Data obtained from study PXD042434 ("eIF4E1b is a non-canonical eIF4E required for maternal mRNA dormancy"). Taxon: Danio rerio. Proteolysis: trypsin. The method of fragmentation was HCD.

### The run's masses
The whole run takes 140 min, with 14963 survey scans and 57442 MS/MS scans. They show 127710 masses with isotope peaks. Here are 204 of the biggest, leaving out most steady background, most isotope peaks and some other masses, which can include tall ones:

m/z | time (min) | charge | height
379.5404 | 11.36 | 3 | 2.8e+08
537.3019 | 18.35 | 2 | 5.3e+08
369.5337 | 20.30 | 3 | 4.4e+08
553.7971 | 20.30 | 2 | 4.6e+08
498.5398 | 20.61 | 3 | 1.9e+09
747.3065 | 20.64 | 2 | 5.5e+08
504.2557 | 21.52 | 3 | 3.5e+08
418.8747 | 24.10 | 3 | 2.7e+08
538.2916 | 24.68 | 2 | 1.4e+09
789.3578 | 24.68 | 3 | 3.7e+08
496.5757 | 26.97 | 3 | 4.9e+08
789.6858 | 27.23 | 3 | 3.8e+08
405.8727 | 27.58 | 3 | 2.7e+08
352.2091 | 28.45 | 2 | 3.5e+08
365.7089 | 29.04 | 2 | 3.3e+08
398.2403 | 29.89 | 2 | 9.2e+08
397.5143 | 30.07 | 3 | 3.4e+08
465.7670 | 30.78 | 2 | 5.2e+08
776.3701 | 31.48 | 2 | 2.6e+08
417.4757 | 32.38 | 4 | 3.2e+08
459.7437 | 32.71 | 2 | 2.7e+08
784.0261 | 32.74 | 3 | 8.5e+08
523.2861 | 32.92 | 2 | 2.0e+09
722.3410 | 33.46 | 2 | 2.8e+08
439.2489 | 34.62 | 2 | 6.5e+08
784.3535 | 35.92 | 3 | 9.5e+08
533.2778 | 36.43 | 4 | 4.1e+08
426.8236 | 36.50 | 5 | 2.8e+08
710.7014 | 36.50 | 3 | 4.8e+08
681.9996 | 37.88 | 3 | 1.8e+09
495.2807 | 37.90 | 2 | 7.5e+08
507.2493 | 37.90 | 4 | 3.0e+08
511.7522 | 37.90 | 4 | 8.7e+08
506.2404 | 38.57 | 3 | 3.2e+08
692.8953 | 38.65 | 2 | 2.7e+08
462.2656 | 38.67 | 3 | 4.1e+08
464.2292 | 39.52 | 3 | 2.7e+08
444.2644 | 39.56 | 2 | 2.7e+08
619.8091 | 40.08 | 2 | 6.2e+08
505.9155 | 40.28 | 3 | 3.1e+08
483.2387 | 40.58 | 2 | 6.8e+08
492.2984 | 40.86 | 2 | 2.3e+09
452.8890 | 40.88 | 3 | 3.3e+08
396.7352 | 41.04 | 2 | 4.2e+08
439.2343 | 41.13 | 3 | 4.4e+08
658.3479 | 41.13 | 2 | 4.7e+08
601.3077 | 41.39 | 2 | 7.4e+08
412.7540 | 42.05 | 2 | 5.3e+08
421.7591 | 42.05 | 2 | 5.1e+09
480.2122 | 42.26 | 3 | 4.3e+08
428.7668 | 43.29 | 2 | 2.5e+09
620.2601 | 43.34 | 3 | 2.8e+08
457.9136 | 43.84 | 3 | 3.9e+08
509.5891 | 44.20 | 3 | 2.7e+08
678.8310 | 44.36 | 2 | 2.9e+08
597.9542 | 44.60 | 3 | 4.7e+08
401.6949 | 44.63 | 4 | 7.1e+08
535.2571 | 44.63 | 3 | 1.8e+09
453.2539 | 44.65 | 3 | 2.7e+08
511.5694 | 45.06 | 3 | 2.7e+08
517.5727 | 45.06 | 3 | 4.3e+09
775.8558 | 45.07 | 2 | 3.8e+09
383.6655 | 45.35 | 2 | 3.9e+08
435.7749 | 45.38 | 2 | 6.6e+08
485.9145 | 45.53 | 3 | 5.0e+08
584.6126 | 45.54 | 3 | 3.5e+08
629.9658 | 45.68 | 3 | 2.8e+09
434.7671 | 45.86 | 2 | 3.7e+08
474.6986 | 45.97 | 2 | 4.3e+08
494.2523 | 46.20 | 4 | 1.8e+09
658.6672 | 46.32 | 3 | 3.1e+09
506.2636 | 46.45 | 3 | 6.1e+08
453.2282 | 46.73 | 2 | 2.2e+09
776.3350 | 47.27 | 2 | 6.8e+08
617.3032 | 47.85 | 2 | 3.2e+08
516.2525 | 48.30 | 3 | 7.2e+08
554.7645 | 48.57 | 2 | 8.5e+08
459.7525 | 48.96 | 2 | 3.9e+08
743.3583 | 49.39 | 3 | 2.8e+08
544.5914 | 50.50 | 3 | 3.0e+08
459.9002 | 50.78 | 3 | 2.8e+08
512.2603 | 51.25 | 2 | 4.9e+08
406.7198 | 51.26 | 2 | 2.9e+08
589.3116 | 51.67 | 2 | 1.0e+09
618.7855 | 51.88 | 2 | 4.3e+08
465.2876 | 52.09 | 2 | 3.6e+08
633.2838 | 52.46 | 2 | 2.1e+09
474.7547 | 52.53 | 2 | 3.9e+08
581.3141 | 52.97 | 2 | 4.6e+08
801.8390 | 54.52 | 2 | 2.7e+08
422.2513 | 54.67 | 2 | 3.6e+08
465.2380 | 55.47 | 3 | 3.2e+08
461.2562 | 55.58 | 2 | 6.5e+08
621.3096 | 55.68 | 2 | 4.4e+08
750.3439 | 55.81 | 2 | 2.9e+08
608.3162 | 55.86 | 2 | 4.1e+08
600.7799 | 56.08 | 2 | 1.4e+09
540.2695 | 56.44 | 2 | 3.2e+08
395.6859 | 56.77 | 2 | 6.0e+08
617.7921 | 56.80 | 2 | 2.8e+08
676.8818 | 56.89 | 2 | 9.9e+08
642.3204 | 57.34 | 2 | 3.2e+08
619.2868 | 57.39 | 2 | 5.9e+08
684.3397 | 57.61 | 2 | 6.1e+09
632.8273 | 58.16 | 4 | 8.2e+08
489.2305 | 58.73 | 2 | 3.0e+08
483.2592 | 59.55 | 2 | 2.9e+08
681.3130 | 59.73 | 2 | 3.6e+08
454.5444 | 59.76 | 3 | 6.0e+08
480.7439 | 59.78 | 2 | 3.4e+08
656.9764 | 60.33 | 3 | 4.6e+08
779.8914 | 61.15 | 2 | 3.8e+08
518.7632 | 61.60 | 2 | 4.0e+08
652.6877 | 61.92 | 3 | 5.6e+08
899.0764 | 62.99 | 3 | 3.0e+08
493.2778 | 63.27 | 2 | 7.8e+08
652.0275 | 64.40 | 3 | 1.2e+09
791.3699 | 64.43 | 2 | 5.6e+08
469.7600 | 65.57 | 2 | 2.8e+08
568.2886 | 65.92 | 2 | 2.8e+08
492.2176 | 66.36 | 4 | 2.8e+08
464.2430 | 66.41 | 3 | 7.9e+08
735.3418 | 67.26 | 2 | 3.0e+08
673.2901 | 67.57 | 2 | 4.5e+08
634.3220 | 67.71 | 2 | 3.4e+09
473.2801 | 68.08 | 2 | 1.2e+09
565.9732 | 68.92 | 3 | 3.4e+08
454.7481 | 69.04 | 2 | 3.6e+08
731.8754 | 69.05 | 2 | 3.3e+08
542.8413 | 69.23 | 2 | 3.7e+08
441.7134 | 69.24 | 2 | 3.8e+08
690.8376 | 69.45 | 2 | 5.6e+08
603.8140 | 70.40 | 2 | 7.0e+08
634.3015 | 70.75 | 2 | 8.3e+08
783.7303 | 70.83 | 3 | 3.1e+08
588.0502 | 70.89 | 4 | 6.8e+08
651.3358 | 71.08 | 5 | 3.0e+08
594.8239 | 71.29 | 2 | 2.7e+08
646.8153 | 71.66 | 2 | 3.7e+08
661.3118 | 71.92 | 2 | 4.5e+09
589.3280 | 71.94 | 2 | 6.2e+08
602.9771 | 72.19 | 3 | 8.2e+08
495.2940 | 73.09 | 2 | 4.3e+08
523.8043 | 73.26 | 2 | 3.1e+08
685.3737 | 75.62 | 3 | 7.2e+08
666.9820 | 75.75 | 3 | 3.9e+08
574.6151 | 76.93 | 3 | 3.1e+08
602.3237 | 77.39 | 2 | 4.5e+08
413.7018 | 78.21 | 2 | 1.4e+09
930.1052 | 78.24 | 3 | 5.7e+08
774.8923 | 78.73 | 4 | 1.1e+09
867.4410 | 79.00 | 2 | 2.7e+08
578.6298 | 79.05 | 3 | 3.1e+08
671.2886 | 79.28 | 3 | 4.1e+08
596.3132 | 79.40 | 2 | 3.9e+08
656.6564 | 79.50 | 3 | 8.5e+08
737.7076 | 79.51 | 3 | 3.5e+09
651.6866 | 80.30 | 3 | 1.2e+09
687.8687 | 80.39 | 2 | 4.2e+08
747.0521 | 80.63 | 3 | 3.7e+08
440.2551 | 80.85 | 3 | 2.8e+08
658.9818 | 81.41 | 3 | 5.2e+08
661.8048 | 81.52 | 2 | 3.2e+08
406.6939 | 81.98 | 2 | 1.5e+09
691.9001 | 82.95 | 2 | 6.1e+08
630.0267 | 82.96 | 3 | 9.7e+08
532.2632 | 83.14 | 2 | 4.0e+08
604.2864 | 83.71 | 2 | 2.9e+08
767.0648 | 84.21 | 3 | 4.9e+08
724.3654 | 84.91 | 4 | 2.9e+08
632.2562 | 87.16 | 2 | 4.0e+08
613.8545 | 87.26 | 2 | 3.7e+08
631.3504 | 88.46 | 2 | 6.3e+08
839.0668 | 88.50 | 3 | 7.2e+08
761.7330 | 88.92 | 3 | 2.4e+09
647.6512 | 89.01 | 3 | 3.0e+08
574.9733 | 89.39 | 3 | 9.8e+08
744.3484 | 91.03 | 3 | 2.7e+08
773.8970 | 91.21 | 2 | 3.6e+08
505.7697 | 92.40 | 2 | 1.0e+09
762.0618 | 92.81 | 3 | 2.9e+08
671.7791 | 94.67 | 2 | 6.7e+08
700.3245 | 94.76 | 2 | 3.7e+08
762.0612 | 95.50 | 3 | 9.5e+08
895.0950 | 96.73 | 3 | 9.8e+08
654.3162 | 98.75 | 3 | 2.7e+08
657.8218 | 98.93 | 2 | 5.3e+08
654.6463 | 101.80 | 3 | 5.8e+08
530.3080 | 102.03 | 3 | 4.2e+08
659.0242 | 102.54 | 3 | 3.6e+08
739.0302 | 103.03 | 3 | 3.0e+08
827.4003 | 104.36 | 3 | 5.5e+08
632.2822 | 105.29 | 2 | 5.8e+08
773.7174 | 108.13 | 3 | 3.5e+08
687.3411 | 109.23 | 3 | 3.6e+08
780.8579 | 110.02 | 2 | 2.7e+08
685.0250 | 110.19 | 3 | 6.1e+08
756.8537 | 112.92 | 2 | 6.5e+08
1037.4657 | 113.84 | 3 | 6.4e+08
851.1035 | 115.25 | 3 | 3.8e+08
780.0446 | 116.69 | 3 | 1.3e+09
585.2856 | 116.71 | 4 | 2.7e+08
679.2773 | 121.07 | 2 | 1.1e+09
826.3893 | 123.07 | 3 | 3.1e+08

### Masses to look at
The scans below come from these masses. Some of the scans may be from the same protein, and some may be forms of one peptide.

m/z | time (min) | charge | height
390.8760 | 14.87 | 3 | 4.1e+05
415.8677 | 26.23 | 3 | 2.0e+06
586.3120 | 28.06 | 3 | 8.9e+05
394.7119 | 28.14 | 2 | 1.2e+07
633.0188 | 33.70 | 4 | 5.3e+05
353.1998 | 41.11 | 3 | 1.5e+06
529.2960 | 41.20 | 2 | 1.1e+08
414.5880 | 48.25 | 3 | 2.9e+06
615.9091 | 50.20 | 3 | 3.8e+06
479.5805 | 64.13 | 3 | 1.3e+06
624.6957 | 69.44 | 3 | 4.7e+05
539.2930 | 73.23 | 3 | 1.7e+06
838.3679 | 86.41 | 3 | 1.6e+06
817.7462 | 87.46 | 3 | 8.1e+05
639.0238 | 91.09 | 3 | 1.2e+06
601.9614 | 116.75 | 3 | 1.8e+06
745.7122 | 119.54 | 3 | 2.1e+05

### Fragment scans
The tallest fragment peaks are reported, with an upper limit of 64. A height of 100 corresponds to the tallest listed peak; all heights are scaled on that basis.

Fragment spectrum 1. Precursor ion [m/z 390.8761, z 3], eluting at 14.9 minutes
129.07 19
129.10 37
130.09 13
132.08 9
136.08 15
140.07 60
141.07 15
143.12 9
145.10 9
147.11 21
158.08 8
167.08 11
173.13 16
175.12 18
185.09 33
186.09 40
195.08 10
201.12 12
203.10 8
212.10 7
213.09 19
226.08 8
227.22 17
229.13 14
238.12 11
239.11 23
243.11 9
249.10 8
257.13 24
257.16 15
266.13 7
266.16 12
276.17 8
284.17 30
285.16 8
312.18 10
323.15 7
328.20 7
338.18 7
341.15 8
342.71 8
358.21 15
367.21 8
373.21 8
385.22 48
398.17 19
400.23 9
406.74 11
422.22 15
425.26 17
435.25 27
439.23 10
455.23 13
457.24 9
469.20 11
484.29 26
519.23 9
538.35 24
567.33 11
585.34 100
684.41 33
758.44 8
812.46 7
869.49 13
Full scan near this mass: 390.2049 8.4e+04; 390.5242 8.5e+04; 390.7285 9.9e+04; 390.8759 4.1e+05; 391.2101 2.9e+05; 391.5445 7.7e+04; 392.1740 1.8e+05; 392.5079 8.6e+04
Peptide: ETAGGAVTVTHK (prob. 0.99)
Source protein: Transportin-3 (tnpo3, Q7ZW13)
Peaks accounted for: {"147.11": "y(1)", "284.17": "y(2)", "385.22": "y(3)", "484.29": "y(4)", "585.34": "y(5)", "684.41": "y(6)", "342.71": "y(6)²⁺", "812.46": "y(8)", "406.74": "y(8)²⁺", "869.49": "y(9)", "435.25": "y(9)²⁺", "129.10": "y(1)-H2O", "130.09": "y(1)-NH3", "266.16": "y(2)-H2O", "367.21": "y(3)-H2O", "567.33": "y(5)-H2O", "213.09": "b(2)-H2O", "341.15": "b(4)-H2O", "398.17": "b(5)-H2O", "469.20": "b(6)-H2O", "203.10": "a(2)", "186.09": "int AGG", "257.13": "int AGGA", "285.16": "int GGAV", "338.18": "int VTH", "439.23": "int TVTH"}

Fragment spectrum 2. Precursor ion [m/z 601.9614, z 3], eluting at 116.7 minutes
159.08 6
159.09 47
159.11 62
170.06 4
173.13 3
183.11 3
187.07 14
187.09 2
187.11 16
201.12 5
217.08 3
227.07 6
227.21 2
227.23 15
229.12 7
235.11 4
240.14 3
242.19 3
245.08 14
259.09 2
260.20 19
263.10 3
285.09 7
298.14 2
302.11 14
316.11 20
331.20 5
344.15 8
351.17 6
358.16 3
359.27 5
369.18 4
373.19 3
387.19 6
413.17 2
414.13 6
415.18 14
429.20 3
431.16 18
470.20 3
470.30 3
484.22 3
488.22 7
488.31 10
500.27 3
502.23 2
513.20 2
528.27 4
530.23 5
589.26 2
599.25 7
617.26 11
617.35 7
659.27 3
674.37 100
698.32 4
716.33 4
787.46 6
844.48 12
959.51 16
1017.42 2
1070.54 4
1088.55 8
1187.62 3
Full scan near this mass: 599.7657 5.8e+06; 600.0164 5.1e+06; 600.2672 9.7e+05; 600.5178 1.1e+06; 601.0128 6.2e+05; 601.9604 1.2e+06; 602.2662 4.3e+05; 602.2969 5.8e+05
Peptide: SVWDEVEDGIGEEVLK (prob. 0.99)
Source protein: 26S proteasome regulatory subunit 6A isoform X1 (psmc3, A0A0R4ILA8)
Peaks accounted for: {"260.20": "y(2)", "359.27": "y(3)", "488.31": "y(4)", "617.35": "y(5)", "674.37": "y(6)", "787.46": "y(7)", "844.48": "y(8)", "959.51": "y(9)", "1088.55": "y(10)", "1187.62": "y(11)", "187.11": "b(2)", "373.19": "b(3)", "488.22": "b(4)", "617.26": "b(5)", "716.33": "b(6)", "1017.42": "b(9)", "242.19": "y(2)-H2O", "470.30": "y(4)-H2O", "1070.54": "y(10)-H2O", "470.20": "b(4)-H2O", "599.25": "b(5)-H2O", "698.32": "b(6)-H2O", "159.11": "a(2)", "589.26": "a(5)", "159.08": "int GE-CO", "187.07": "int GE", "201.12": "int EV-CO", "217.08": "int DE-CO", "227.07": "int DE-H2O", "229.12": "int EV", "245.08": "int DE", "259.09": "int EE", "302.11": "int WD", "316.11": "int GEE", "344.15": "int DEV", "358.16": "int EVE", "415.18": "int EDGI", "429.20": "int IGEE", "431.16": "int WDE", "530.23": "int VWDE", "159.09": "imm. W"}

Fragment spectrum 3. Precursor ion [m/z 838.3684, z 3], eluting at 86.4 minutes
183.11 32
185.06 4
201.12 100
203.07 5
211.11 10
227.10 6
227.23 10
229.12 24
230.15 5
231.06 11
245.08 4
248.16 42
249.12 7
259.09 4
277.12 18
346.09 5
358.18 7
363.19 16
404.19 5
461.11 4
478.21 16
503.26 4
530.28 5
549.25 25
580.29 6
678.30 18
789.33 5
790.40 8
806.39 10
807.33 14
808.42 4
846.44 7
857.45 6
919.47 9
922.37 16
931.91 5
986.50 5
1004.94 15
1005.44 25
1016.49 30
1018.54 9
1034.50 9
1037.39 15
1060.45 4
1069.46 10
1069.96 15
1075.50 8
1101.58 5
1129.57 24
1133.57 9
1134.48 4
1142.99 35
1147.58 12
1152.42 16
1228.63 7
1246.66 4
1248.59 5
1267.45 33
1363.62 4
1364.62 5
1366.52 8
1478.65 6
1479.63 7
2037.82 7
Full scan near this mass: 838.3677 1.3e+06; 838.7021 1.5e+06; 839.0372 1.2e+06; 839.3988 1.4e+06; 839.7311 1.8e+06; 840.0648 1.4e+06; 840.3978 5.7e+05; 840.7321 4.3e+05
Peptide: EVFEFRPELVDDDDEEADDTK (prob. 0.99)
Source protein: Zinc finger CCCH domain-containing protein 15 (zc3h15, Q803J8)
Peaks accounted for: {"248.16": "y(2)", "363.19": "y(3)", "478.21": "y(4)", "549.25": "y(5)", "678.30": "y(6)", "807.33": "y(7)", "922.37": "y(8)", "1037.39": "y(9)", "1152.42": "y(10)", "1267.45": "y(11)", "1366.52": "y(12)", "1004.94": "y(17)²⁺", "1069.46": "y(18)²⁺", "1142.99": "y(19)²⁺", "229.12": "b(2)", "1034.50": "b(8)", "1147.58": "b(9)", "1246.66": "b(10)", "230.15": "y(2)-H2O", "789.33": "y(7)-H2O", "1060.45": "y(18)-H2O²⁺", "1134.48": "y(19)-NH3²⁺", "211.11": "b(2)-H2O", "358.18": "b(3)-H2O", "790.40": "b(6)-H2O", "1016.49": "b(8)-H2O", "1129.57": "b(9)-H2O", "1228.63": "b(10)-H2O", "201.12": "a(2)", "203.07": "int DD-CO", "227.10": "int PE", "231.06": "int DD", "245.08": "int DE", "249.12": "int FE-CO", "259.09": "int EE", "277.12": "int FE", "346.09": "int DDD", "461.11": "int DDDD", "530.28": "int EFRP", "580.29": "int FEFR", "1005.44": "y(17)²⁺ isotope", "1069.96": "y(18)²⁺ isotope"}

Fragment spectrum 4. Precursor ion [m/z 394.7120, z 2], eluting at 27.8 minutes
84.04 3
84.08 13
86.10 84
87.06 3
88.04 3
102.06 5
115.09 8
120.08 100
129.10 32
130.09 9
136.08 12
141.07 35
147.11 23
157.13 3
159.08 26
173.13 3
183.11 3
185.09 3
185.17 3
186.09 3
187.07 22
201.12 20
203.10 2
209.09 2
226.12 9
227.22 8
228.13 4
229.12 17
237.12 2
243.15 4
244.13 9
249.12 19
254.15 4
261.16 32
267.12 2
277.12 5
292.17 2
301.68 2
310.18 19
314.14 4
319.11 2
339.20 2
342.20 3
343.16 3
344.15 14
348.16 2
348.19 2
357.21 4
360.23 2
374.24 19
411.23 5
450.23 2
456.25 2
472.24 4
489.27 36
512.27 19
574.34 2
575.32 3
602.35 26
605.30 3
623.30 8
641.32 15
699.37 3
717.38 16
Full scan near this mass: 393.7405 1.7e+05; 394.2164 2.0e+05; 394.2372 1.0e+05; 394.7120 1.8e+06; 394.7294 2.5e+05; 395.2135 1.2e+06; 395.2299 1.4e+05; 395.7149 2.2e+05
Peptide: ADIDLNK (prob. 0.95)
Source protein: Small ribosomal subunit protein uS13 (rps18, Q8JGS9)
Peaks accounted for: {"147.11": "y(1)", "261.16": "y(2)", "374.24": "y(3)", "489.27": "y(4)", "602.35": "y(5)", "301.68": "y(5)²⁺", "717.38": "y(6)", "187.07": "b(2)", "129.10": "y(1)-H2O", "130.09": "y(1)-NH3", "243.15": "y(2)-H2O", "244.13": "y(2)-NH3", "357.21": "y(3)-NH3", "472.24": "y(4)-NH3", "699.37": "y(6)-H2O", "159.08": "a(2)", "201.12": "int DI-CO", "228.13": "int LN", "229.12": "int DI", "342.20": "int IDL", "343.16": "int DLN", "344.15": "int DID", "456.25": "int IDLN", "84.08": "imm. K-NH3", "86.10": "imm. L/I", "87.06": "imm. N", "88.04": "imm. D"}

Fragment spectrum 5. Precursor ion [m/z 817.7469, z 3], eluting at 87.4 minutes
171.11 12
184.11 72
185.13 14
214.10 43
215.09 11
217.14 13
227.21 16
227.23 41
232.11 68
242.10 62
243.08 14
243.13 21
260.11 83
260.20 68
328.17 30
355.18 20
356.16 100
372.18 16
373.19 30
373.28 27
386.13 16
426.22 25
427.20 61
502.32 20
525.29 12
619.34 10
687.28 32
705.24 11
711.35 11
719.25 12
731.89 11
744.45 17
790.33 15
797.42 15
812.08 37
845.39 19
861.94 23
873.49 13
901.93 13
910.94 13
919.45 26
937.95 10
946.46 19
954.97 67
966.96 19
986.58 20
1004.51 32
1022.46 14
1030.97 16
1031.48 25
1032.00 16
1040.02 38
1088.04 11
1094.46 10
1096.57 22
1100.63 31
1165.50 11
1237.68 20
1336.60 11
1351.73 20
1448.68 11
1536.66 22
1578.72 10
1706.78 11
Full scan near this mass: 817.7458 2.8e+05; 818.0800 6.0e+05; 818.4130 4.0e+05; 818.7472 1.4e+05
Peptide: QMIAVADENQNHNLELEEILK (prob. 0.99)
Source protein: 45 kDa calcium-binding protein (sdf4, Q7ZUC2)
Peaks accounted for: {"260.20": "y(2)", "373.28": "y(3)", "502.32": "y(4)", "744.45": "y(6)", "873.49": "y(7)", "986.58": "y(8)", "1100.63": "y(9)", "1237.68": "y(10)", "619.34": "y(10)²⁺", "1351.73": "y(11)", "797.42": "y(13)²⁺", "861.94": "y(14)²⁺", "919.45": "y(15)²⁺", "954.97": "y(16)²⁺", "1004.51": "y(17)²⁺", "1040.02": "y(18)²⁺", "1096.57": "y(19)²⁺", "260.11": "b(2)", "373.19": "b(3)", "910.94": "b(16)²⁺", "731.89": "y(12)-NH3²⁺", "946.46": "y(16)-NH3²⁺", "242.10": "b(2)-H2O", "243.08": "b(2)-NH3", "355.18": "b(3)-H2O", "356.16": "b(3)-NH3", "426.22": "b(4)-H2O", "427.20": "b(4)-NH3", "525.29": "b(5)-H2O", "711.35": "b(7)-H2O", "845.39": "b(15)-H2O²⁺", "901.93": "b(16)-H2O²⁺", "1030.97": "b(18)-H2O²⁺", "232.11": "a(2)", "812.08": "precursor-NH3³⁺", "171.11": "int AV", "185.13": "int IA", "243.13": "int LE", "372.18": "int ELE", "1031.48": "b(18)-H2O²⁺ isotope"}

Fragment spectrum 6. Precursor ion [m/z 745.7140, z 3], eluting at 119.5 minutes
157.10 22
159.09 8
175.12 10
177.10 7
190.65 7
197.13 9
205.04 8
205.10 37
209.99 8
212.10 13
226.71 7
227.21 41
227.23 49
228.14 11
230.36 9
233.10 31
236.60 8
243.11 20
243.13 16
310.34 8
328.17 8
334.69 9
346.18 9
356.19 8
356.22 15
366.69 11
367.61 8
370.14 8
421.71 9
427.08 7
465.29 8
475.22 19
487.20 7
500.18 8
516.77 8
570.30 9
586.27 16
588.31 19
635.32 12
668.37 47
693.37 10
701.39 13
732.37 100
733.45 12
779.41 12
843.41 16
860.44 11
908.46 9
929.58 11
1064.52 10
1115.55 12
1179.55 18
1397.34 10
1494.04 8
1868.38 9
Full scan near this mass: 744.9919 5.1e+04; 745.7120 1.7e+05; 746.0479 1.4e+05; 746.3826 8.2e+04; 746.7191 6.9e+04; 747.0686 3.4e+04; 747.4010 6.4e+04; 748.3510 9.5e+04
Peptide: TMLELLNQLDGFQPNM[Oxidation]QVK (prob. 0.99)
Source protein: 26S proteasome regulatory subunit 6A isoform X1 (psmc3, A0A0R4ILA8)
Peaks accounted for: {"635.32": "y(5)", "732.37": "y(6)", "366.69": "y(6)²⁺", "1064.52": "y(9)", "1179.55": "y(10)", "233.10": "b(2)", "346.18": "b(3)", "475.22": "b(4)", "588.31": "b(5)", "701.39": "b(6)", "668.37": "y(6)-CH4SO", "334.69": "y(6)-CH4SO²⁺", "843.41": "y(7)-NH3", "1115.55": "y(10)-CH4SO", "328.17": "b(3)-H2O", "570.30": "b(5)-H2O", "205.10": "a(2)", "356.19": "int LNQ", "356.22": "int LEL", "487.20": "int QPNM[Oxidation]", "586.27": "int PNM[Oxidation]QV"}

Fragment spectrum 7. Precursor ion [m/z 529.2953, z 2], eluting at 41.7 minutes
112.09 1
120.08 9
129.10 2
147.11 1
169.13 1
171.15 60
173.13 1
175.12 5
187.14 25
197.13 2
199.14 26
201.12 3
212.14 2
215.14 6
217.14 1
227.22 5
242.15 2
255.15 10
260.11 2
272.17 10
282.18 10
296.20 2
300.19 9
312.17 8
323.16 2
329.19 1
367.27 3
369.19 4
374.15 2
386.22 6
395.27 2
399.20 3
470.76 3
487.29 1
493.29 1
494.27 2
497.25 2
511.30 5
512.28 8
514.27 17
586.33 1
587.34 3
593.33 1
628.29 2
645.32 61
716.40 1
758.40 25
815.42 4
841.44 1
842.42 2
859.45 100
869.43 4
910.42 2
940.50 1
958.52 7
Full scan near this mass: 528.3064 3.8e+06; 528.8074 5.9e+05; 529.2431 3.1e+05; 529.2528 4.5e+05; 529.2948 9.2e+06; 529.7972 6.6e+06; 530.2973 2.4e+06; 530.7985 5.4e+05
Peptide: VVTIMQNPR (prob. 0.99)
Source protein: Small ribosomal subunit protein uS13 (rps18, Q8JGS9)
Peaks accounted for: {"175.12": "y(1)", "272.17": "y(2)", "386.22": "y(3)", "514.27": "y(4)", "645.32": "y(5)", "323.16": "y(5)²⁺", "758.40": "y(6)", "859.45": "y(7)", "958.52": "y(8)", "199.14": "b(2)", "300.19": "b(3)", "255.15": "y(2)-NH3", "369.19": "y(3)-NH3", "497.25": "y(4)-NH3", "628.29": "y(5)-NH3", "841.44": "y(7)-H2O", "842.42": "y(7)-NH3", "940.50": "y(8)-H2O", "470.76": "y(8)-H2O²⁺", "282.18": "b(3)-H2O", "395.27": "b(4)-H2O", "171.15": "a(2)", "173.13": "int VT-CO", "187.14": "int TI-CO", "197.13": "int TI-H2O", "201.12": "int VT", "215.14": "int TI", "260.11": "int MQ", "374.15": "int MQN", "112.09": "imm. R-NH3"}

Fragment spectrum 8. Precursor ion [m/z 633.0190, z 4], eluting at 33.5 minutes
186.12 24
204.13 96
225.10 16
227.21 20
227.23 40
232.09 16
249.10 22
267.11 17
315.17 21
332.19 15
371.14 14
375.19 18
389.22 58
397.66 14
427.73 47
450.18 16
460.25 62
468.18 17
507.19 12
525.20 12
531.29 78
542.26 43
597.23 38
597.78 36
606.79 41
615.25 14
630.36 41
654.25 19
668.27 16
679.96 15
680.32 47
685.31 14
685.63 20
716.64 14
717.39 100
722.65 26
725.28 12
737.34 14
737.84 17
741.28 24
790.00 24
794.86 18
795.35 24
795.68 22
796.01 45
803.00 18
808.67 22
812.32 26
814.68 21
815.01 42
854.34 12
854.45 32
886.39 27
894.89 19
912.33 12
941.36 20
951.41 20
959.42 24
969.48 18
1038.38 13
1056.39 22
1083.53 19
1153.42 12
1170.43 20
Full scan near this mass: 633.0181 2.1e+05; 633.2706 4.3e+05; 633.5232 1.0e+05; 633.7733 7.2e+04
Peptide: SGSDQHEAEDNFENDHSVAAGQGK (prob. 0.99)
Source protein: Uncharacterized protein si:dkey-250d21.1 (si:dkey-250d21.1, A0A8M1RR96)
Peaks accounted for: {"204.13": "y(2)", "332.19": "y(3)", "389.22": "y(4)", "460.25": "y(5)", "531.29": "y(6)", "630.36": "y(7)", "717.39": "y(8)", "854.45": "y(9)", "427.73": "y(9)²⁺", "969.48": "y(10)", "1083.53": "y(11)", "542.26": "y(11)²⁺", "606.79": "y(12)²⁺", "680.32": "y(13)²⁺", "737.34": "y(14)²⁺", "794.86": "y(15)²⁺", "894.89": "y(17)²⁺", "959.42": "y(18)²⁺", "685.63": "y(19)³⁺", "795.68": "y(22)³⁺", "814.68": "y(23)³⁺", "232.09": "b(3)", "741.28": "b(7)", "371.14": "b(7)²⁺", "812.32": "b(8)", "941.36": "b(9)", "1056.39": "b(10)", "1170.43": "b(11)", "186.12": "y(2)-H2O", "315.17": "y(3)-NH3", "597.78": "y(12)-H2O²⁺", "886.39": "y(17)-NH3²⁺", "397.66": "b(8)-H2O²⁺", "1038.38": "b(10)-H2O", "225.10": "int HS", "249.10": "int HE-H2O", "267.11": "int HE", "468.18": "int SDQH", "737.84": "y(14)²⁺ isotope", "795.35": "y(15)²⁺ isotope", "796.01": "y(22)³⁺ isotope", "815.01": "y(23)³⁺ isotope"}

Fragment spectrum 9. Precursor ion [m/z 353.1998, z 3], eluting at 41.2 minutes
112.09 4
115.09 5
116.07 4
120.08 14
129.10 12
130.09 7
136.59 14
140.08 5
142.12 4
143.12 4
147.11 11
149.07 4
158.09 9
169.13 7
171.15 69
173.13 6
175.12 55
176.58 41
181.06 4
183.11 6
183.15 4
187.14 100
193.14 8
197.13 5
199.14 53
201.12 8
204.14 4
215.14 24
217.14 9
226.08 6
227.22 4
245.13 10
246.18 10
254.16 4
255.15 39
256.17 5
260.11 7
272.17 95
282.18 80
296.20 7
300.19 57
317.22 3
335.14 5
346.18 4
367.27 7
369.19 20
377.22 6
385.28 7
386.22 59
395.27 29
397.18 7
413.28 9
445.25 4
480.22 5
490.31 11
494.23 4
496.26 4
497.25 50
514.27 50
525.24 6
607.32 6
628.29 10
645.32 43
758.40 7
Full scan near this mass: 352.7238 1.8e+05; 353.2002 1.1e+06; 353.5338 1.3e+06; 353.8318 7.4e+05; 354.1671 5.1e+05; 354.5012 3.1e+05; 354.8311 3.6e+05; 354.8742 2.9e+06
Same neutral mass as scan 7, in a different charge state and at about the same time. Shared peaks include scan 7's b(2), b(3), y(1), y(2), y(3), y(4), y(5) and y(6).
Peptide: VVTIMQNPR (prob. 0.99)
Source protein: Small ribosomal subunit protein uS13 (rps18, Q8JGS9)
Peaks accounted for: {"175.12": "y(1)", "272.17": "y(2)", "136.59": "y(2)²⁺", "386.22": "y(3)", "514.27": "y(4)", "645.32": "y(5)", "758.40": "y(6)", "199.14": "b(2)", "300.19": "b(3)", "413.28": "b(4)", "158.09": "y(1)-NH3", "254.16": "y(2)-H2O", "255.15": "y(2)-NH3", "369.19": "y(3)-NH3", "496.26": "y(4)-H2O", "497.25": "y(4)-NH3", "628.29": "y(5)-NH3", "282.18": "b(3)-H2O", "395.27": "b(4)-H2O", "171.15": "a(2)", "385.28": "a(4)", "173.13": "int VT-CO", "183.11": "int VT-H2O", "187.14": "int TI-CO", "197.13": "int TI-H2O", "201.12": "int VT", "215.14": "int TI", "217.14": "int IM-CO", "245.13": "int IM", "260.11": "int MQ", "346.18": "int TIM", "445.25": "int VTIM", "112.09": "imm. R-NH3"}

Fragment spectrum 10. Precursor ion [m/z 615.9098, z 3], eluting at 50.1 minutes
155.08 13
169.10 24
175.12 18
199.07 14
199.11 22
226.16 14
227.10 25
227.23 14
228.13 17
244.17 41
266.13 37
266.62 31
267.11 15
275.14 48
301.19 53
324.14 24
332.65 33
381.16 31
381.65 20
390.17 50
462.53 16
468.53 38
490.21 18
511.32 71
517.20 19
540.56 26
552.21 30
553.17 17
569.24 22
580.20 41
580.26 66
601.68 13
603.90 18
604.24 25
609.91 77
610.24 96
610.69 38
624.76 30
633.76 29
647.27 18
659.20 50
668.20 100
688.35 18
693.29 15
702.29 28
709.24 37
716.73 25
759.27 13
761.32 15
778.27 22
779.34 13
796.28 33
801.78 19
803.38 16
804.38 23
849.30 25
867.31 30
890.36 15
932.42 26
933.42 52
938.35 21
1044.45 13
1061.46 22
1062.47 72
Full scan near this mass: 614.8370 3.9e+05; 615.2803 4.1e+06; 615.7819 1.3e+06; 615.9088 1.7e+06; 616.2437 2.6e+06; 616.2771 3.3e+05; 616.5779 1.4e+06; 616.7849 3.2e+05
Peptide: unassigned

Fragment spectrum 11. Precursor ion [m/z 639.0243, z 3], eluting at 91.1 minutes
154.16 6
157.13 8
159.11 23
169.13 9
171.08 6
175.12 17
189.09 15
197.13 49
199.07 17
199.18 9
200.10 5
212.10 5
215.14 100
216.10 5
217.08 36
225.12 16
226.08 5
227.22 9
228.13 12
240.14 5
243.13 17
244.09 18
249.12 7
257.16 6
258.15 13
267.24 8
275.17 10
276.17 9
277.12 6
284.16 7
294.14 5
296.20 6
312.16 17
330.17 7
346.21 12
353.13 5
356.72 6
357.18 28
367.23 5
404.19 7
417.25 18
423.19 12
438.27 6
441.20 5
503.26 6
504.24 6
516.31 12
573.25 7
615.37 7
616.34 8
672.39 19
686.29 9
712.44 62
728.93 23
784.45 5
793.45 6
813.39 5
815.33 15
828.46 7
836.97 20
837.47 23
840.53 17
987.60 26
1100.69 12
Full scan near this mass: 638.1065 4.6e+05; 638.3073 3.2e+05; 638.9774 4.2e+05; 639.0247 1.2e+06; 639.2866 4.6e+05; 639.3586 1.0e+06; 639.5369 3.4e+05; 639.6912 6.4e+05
Peptide: ELSELNELFKPVVAAQK (prob. 0.99)
Source protein: Zinc finger CCCH domain-containing protein 15 (zc3h15, Q803J8)
Peaks accounted for: {"275.17": "y(2)", "346.21": "y(3)", "417.25": "y(4)", "516.31": "y(5)", "712.44": "y(7)", "356.72": "y(7)²⁺", "840.53": "y(8)", "987.60": "y(9)", "1100.69": "y(10)", "672.39": "y(12)²⁺", "728.93": "y(13)²⁺", "793.45": "y(14)²⁺", "836.97": "y(15)²⁺", "243.13": "b(2)", "330.17": "b(3)", "257.16": "y(2)-H2O", "258.15": "y(2)-NH3", "784.45": "y(14)-H2O²⁺", "828.46": "y(15)-NH3²⁺", "225.12": "b(2)-H2O", "312.16": "b(3)-H2O", "441.20": "b(4)-H2O", "215.14": "a(2)", "169.13": "int PV-CO", "189.09": "int SE-CO", "197.13": "int PV", "199.07": "int SE-H2O", "200.10": "int AQ", "216.10": "int NE-CO", "217.08": "int SE", "226.08": "int NE-H2O", "228.13": "int LN", "244.09": "int NE", "276.17": "int FK", "296.20": "int PVV", "357.18": "int ELN", "367.23": "int PVVA", "438.27": "int PVVAA", "504.24": "int NELF", "837.47": "y(15)²⁺ isotope"}

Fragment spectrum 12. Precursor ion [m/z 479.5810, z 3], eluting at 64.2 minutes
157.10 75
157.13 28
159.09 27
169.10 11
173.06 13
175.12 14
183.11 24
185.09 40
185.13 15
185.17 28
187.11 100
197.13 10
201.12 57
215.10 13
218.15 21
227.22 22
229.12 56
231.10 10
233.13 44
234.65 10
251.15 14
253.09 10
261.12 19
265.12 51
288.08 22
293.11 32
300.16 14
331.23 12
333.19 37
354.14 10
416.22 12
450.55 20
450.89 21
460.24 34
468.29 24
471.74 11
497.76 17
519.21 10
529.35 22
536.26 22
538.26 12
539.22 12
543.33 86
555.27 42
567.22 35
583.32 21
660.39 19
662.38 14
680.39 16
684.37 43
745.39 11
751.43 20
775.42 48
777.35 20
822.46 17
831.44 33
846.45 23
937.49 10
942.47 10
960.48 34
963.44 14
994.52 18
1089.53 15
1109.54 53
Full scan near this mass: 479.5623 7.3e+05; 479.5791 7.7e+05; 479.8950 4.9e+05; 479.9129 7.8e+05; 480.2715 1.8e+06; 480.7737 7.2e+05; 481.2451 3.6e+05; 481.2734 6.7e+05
Peptide: not identified
A peptide near this m/z would explain some peaks: LADMGIAIR (2+, m/z 480.27): y(1) 175.12, b(2) 185.13, b(3) 300.16, y(5) 529.35, y(6) 660.39, y(7) 775.42, y(8) 846.45

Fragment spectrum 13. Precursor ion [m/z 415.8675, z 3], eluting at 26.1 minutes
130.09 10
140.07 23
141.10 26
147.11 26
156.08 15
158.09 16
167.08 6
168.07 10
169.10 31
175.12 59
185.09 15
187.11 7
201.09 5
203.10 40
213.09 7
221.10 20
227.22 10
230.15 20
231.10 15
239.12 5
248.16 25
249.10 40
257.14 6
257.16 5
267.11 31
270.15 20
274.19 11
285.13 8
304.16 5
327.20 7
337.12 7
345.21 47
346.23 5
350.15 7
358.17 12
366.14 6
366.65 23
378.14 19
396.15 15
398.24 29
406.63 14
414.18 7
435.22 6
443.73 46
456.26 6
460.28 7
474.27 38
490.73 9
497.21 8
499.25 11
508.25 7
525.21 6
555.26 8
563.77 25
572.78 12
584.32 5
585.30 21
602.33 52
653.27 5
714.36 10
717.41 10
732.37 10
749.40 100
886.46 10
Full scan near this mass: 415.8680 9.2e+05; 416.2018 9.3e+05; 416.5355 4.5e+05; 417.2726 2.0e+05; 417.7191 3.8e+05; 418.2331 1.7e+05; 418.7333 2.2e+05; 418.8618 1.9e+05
Peptide: TEEHFQEAVR (prob. 0.99)
Source protein: 45 kDa calcium-binding protein (sdf4, Q7ZUC2)
Peaks accounted for: {"175.12": "y(1)", "274.19": "y(2)", "474.27": "y(4)", "602.33": "y(5)", "749.40": "y(6)", "886.46": "y(7)", "443.73": "y(7)²⁺", "508.25": "y(8)²⁺", "572.78": "y(9)²⁺", "231.10": "b(2)", "497.21": "b(4)", "158.09": "y(1)-NH3", "257.16": "y(2)-NH3", "456.26": "y(4)-H2O", "584.32": "y(5)-H2O", "585.30": "y(5)-NH3", "732.37": "y(6)-NH3", "435.22": "y(7)-NH3²⁺", "499.25": "y(8)-H2O²⁺", "563.77": "y(9)-H2O²⁺", "213.09": "b(2)-H2O", "203.10": "a(2)", "201.09": "int EA", "239.12": "int EH-CO", "249.10": "int EH-H2O", "257.14": "int HF-CO", "267.11": "int EH", "285.13": "int HF", "378.14": "int EEH-H2O", "396.15": "int EEH", "414.18": "int EHF"}

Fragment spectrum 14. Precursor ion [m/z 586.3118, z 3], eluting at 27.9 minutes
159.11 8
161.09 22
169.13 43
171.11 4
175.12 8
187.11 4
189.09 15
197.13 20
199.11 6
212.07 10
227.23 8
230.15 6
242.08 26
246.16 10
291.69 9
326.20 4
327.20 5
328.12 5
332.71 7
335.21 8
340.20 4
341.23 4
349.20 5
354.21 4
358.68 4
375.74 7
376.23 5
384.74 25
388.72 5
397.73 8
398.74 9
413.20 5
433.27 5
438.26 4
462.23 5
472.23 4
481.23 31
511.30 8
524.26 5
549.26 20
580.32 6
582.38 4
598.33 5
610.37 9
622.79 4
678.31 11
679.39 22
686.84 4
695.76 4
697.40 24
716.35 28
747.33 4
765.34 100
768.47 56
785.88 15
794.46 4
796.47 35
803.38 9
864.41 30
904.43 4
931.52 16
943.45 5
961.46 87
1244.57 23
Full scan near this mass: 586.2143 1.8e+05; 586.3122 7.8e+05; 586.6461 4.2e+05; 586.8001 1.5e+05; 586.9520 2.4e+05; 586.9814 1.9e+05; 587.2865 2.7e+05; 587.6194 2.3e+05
Peptide: RKPEVSVPVSESSEAR (prob. 0.99)
Source protein: ADP-ribosylation factor GTPase-activating protein 2 (arfgap2, Q32PR4)
Peaks accounted for: {"175.12": "y(1)", "246.16": "y(2)", "462.23": "y(4)", "549.26": "y(5)", "678.31": "y(6)", "765.34": "y(7)", "864.41": "y(8)", "961.46": "y(9)", "481.23": "y(9)²⁺", "511.30": "b(4)", "610.37": "b(5)", "697.40": "b(6)", "349.20": "b(6)²⁺", "796.47": "b(7)", "398.74": "b(7)²⁺", "747.33": "y(7)-H2O", "943.45": "y(9)-H2O", "472.23": "y(9)-H2O²⁺", "679.39": "b(6)-H2O", "340.20": "b(6)-H2O²⁺", "438.26": "b(8)-H2O²⁺", "582.38": "a(5)", "768.47": "a(7)", "159.11": "int VS-CO", "169.13": "int VP-CO", "187.11": "int VS", "197.13": "int VP", "413.20": "int PEVS"}
Likely interfering peptide: TSPTKPENTSPDDLEK (3+, m/z 586.95): b(2) 189.09, y(6) 716.35, y(7) 803.38, y(8) 904.43, y(11) 1244.57

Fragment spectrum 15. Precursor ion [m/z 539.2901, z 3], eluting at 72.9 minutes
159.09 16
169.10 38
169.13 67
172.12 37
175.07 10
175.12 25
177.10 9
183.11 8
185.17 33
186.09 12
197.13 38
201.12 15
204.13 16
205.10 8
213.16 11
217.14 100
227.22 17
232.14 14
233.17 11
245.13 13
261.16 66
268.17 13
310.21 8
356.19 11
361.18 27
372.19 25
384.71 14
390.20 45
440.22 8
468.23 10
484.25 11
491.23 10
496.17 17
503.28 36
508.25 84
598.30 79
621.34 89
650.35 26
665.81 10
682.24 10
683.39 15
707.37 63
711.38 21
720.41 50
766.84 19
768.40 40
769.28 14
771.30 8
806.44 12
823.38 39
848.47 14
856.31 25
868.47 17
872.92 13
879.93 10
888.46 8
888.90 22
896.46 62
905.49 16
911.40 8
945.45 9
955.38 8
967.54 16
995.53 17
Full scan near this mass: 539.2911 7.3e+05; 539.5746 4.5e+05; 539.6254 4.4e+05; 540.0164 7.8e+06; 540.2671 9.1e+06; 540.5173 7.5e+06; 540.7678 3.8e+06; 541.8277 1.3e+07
Peptide: RPTENLGQVLFGER (prob. 0.99)
Source protein: Transmembrane 9 superfamily member (tm9sf5, A0A2R8Q6R8)
Peaks accounted for: {"175.12": "y(1)", "361.18": "y(3)", "508.25": "y(4)", "621.34": "y(5)", "720.41": "y(6)", "848.47": "y(7)", "905.49": "y(8)", "484.25": "b(4)", "598.30": "b(5)", "711.38": "b(6)", "356.19": "b(6)²⁺", "768.40": "b(7)", "384.71": "b(7)²⁺", "896.46": "b(8)", "995.53": "b(9)", "491.23": "y(4)-NH3", "888.46": "y(8)-NH3", "440.22": "b(8)-NH3²⁺", "683.39": "a(6)", "868.47": "a(8)", "967.54": "a(9)"}

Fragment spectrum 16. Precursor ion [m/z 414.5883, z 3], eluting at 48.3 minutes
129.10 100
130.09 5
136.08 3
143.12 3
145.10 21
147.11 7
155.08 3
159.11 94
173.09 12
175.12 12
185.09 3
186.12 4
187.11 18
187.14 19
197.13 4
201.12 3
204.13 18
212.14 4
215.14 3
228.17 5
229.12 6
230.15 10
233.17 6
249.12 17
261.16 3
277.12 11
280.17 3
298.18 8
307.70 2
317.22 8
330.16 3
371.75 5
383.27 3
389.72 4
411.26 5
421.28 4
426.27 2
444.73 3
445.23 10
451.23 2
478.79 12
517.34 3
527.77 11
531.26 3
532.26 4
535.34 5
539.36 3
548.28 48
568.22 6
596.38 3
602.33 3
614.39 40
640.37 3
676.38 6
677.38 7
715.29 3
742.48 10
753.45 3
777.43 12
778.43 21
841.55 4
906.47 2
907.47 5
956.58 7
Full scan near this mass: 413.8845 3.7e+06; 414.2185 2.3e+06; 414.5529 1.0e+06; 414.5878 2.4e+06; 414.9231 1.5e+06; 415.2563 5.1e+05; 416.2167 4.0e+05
Peptide: ATIDVKPSIIGK (prob. 0.99)
Source protein: ADP-ribosylation factor GTPase-activating protein 2 (arfgap2, Q32PR4)
Peaks accounted for: {"147.11": "y(1)", "204.13": "y(2)", "317.22": "y(3)", "159.11": "y(3)²⁺", "517.34": "y(5)", "614.39": "y(6)", "307.70": "y(6)²⁺", "742.48": "y(7)", "371.75": "y(7)²⁺", "841.55": "y(8)", "421.28": "y(8)²⁺", "956.58": "y(9)", "478.79": "y(9)²⁺", "535.34": "y(10)²⁺", "173.09": "b(2)", "129.10": "y(1)-H2O", "130.09": "y(1)-NH3", "186.12": "y(2)-H2O", "187.11": "y(2)-NH3", "596.38": "y(6)-H2O", "155.08": "b(2)-H2O", "145.10": "a(2)", "185.09": "int PS", "187.14": "int TI-CO", "197.13": "int TI-H2O", "201.12": "int SI", "215.14": "int TI", "228.17": "int VK", "229.12": "int ID", "280.17": "int PSI-H2O", "298.18": "int PSI", "330.16": "int TID", "411.26": "int PSII", "426.27": "int KPSI"}
Likely interfering peptide: SVFETKPFER (3+, m/z 413.88): y(1) 175.12, y(3) 451.23, y(4) 548.28, y(5) 676.38, y(6) 777.43, y(7) 906.47

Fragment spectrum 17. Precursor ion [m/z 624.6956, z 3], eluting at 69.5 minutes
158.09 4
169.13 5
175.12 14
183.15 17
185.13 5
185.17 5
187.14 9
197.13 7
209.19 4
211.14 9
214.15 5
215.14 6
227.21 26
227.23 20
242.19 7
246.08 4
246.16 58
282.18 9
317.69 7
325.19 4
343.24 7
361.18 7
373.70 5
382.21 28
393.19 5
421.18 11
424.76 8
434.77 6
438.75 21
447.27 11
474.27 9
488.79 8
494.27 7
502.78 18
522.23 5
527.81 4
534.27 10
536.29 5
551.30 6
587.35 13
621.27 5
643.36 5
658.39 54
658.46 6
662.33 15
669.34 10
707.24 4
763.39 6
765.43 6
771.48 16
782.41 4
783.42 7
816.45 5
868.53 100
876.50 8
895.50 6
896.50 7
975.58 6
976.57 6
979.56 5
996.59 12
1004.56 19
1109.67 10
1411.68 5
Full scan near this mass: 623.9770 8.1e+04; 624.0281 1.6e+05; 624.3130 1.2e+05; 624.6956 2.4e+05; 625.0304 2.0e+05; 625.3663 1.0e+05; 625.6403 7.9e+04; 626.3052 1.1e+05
Peptide: KLTPGHELQPLALIDAR (prob. 0.99)
Source protein: Gap junction alpha-1 protein (gja1, O57474)
Peaks accounted for: {"175.12": "y(1)", "246.16": "y(2)", "361.18": "y(3)", "474.27": "y(4)", "587.35": "y(5)", "658.39": "y(6)", "771.48": "y(7)", "868.53": "y(8)", "434.77": "y(8)²⁺", "996.59": "y(9)", "1109.67": "y(10)", "765.43": "y(14)²⁺", "242.19": "b(2)", "343.24": "b(3)", "317.69": "b(6)²⁺", "382.21": "b(7)²⁺", "876.50": "b(8)", "438.75": "b(8)²⁺", "1004.56": "b(9)", "502.78": "b(9)²⁺", "551.30": "b(10)²⁺", "643.36": "b(12)²⁺", "158.09": "y(1)-NH3", "979.56": "y(9)-NH3", "373.70": "b(7)-NH3²⁺", "494.27": "b(9)-NH3²⁺", "183.15": "int PL-CO", "185.13": "int LA", "187.14": "int LT-CO", "197.13": "int LT-H2O", "211.14": "int PL", "215.14": "int LT", "282.18": "int PLA", "393.19": "int TPGH", "421.18": "int PGHE", "534.27": "int PGHEL", "662.33": "int PGHELQ"}

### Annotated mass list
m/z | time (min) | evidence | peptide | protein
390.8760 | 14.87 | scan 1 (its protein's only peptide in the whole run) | ETAGGAVTVTHK | tnpo3 (rests on one peptide)
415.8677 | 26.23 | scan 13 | TEEHFQEAVR | sdf4
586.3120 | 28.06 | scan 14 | RKPEVSVPVSESSEAR | arfgap2
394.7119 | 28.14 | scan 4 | ADIDLNK | rps18
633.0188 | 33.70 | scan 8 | SGSDQHEAEDNFENDHSVAAGQGK | si:dkey-250d21.1
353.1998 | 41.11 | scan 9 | VVTIMQNPR | rps18
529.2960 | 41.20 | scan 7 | VVTIMQNPR | rps18
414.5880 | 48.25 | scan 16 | ATIDVKPSIIGK | arfgap2
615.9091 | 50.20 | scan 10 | unknown | -
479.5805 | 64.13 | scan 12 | unknown | -
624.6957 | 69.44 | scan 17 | KLTPGHELQPLALIDAR | gja1
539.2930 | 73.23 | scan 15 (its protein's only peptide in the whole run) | RPTENLGQVLFGER | tm9sf5 (rests on one peptide)
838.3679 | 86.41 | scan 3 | EVFEFRPELVDDDDEEADDTK | zc3h15
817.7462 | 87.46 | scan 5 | QMIAVADENQNHNLELEEILK | sdf4
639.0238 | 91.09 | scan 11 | ELSELNELFKPVVAAQK | zc3h15
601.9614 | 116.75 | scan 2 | SVWDEVEDGIGEEVLK | psmc3
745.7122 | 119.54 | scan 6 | TMLELLNQLDGFQPNM[Oxidation]QVK | psmc3

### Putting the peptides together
- Scans 2 and 6: 2 peptides of 26S proteasome regulatory subunit 6A isoform X1 (psmc3, A0A0R4ILA8). These scans cover residues 8-23 and 297-315 of its 427 residues.
- Scans 3 and 11: 2 peptides of Zinc finger CCCH domain-containing protein 15 (zc3h15, Q803J8). These scans cover residues 77-93 and 295-315 of its 433 residues.
- Scans 4, 7 and 9: 2 peptides of Small ribosomal subunit protein uS13 (rps18, Q8JGS9). These scans cover residues 48-54 and 67-75 of its 152 residues.
- Scans 5 and 13: 2 peptides of 45 kDa calcium-binding protein (sdf4, Q7ZUC2). These scans cover residues 125-134 and 315-335 of its 356 residues.
- Scans 14 and 16: 2 peptides of ADP-ribosylation factor GTPase-activating protein 2 (arfgap2, Q32PR4). These scans cover residues 214-225 and 422-437 of its 536 residues.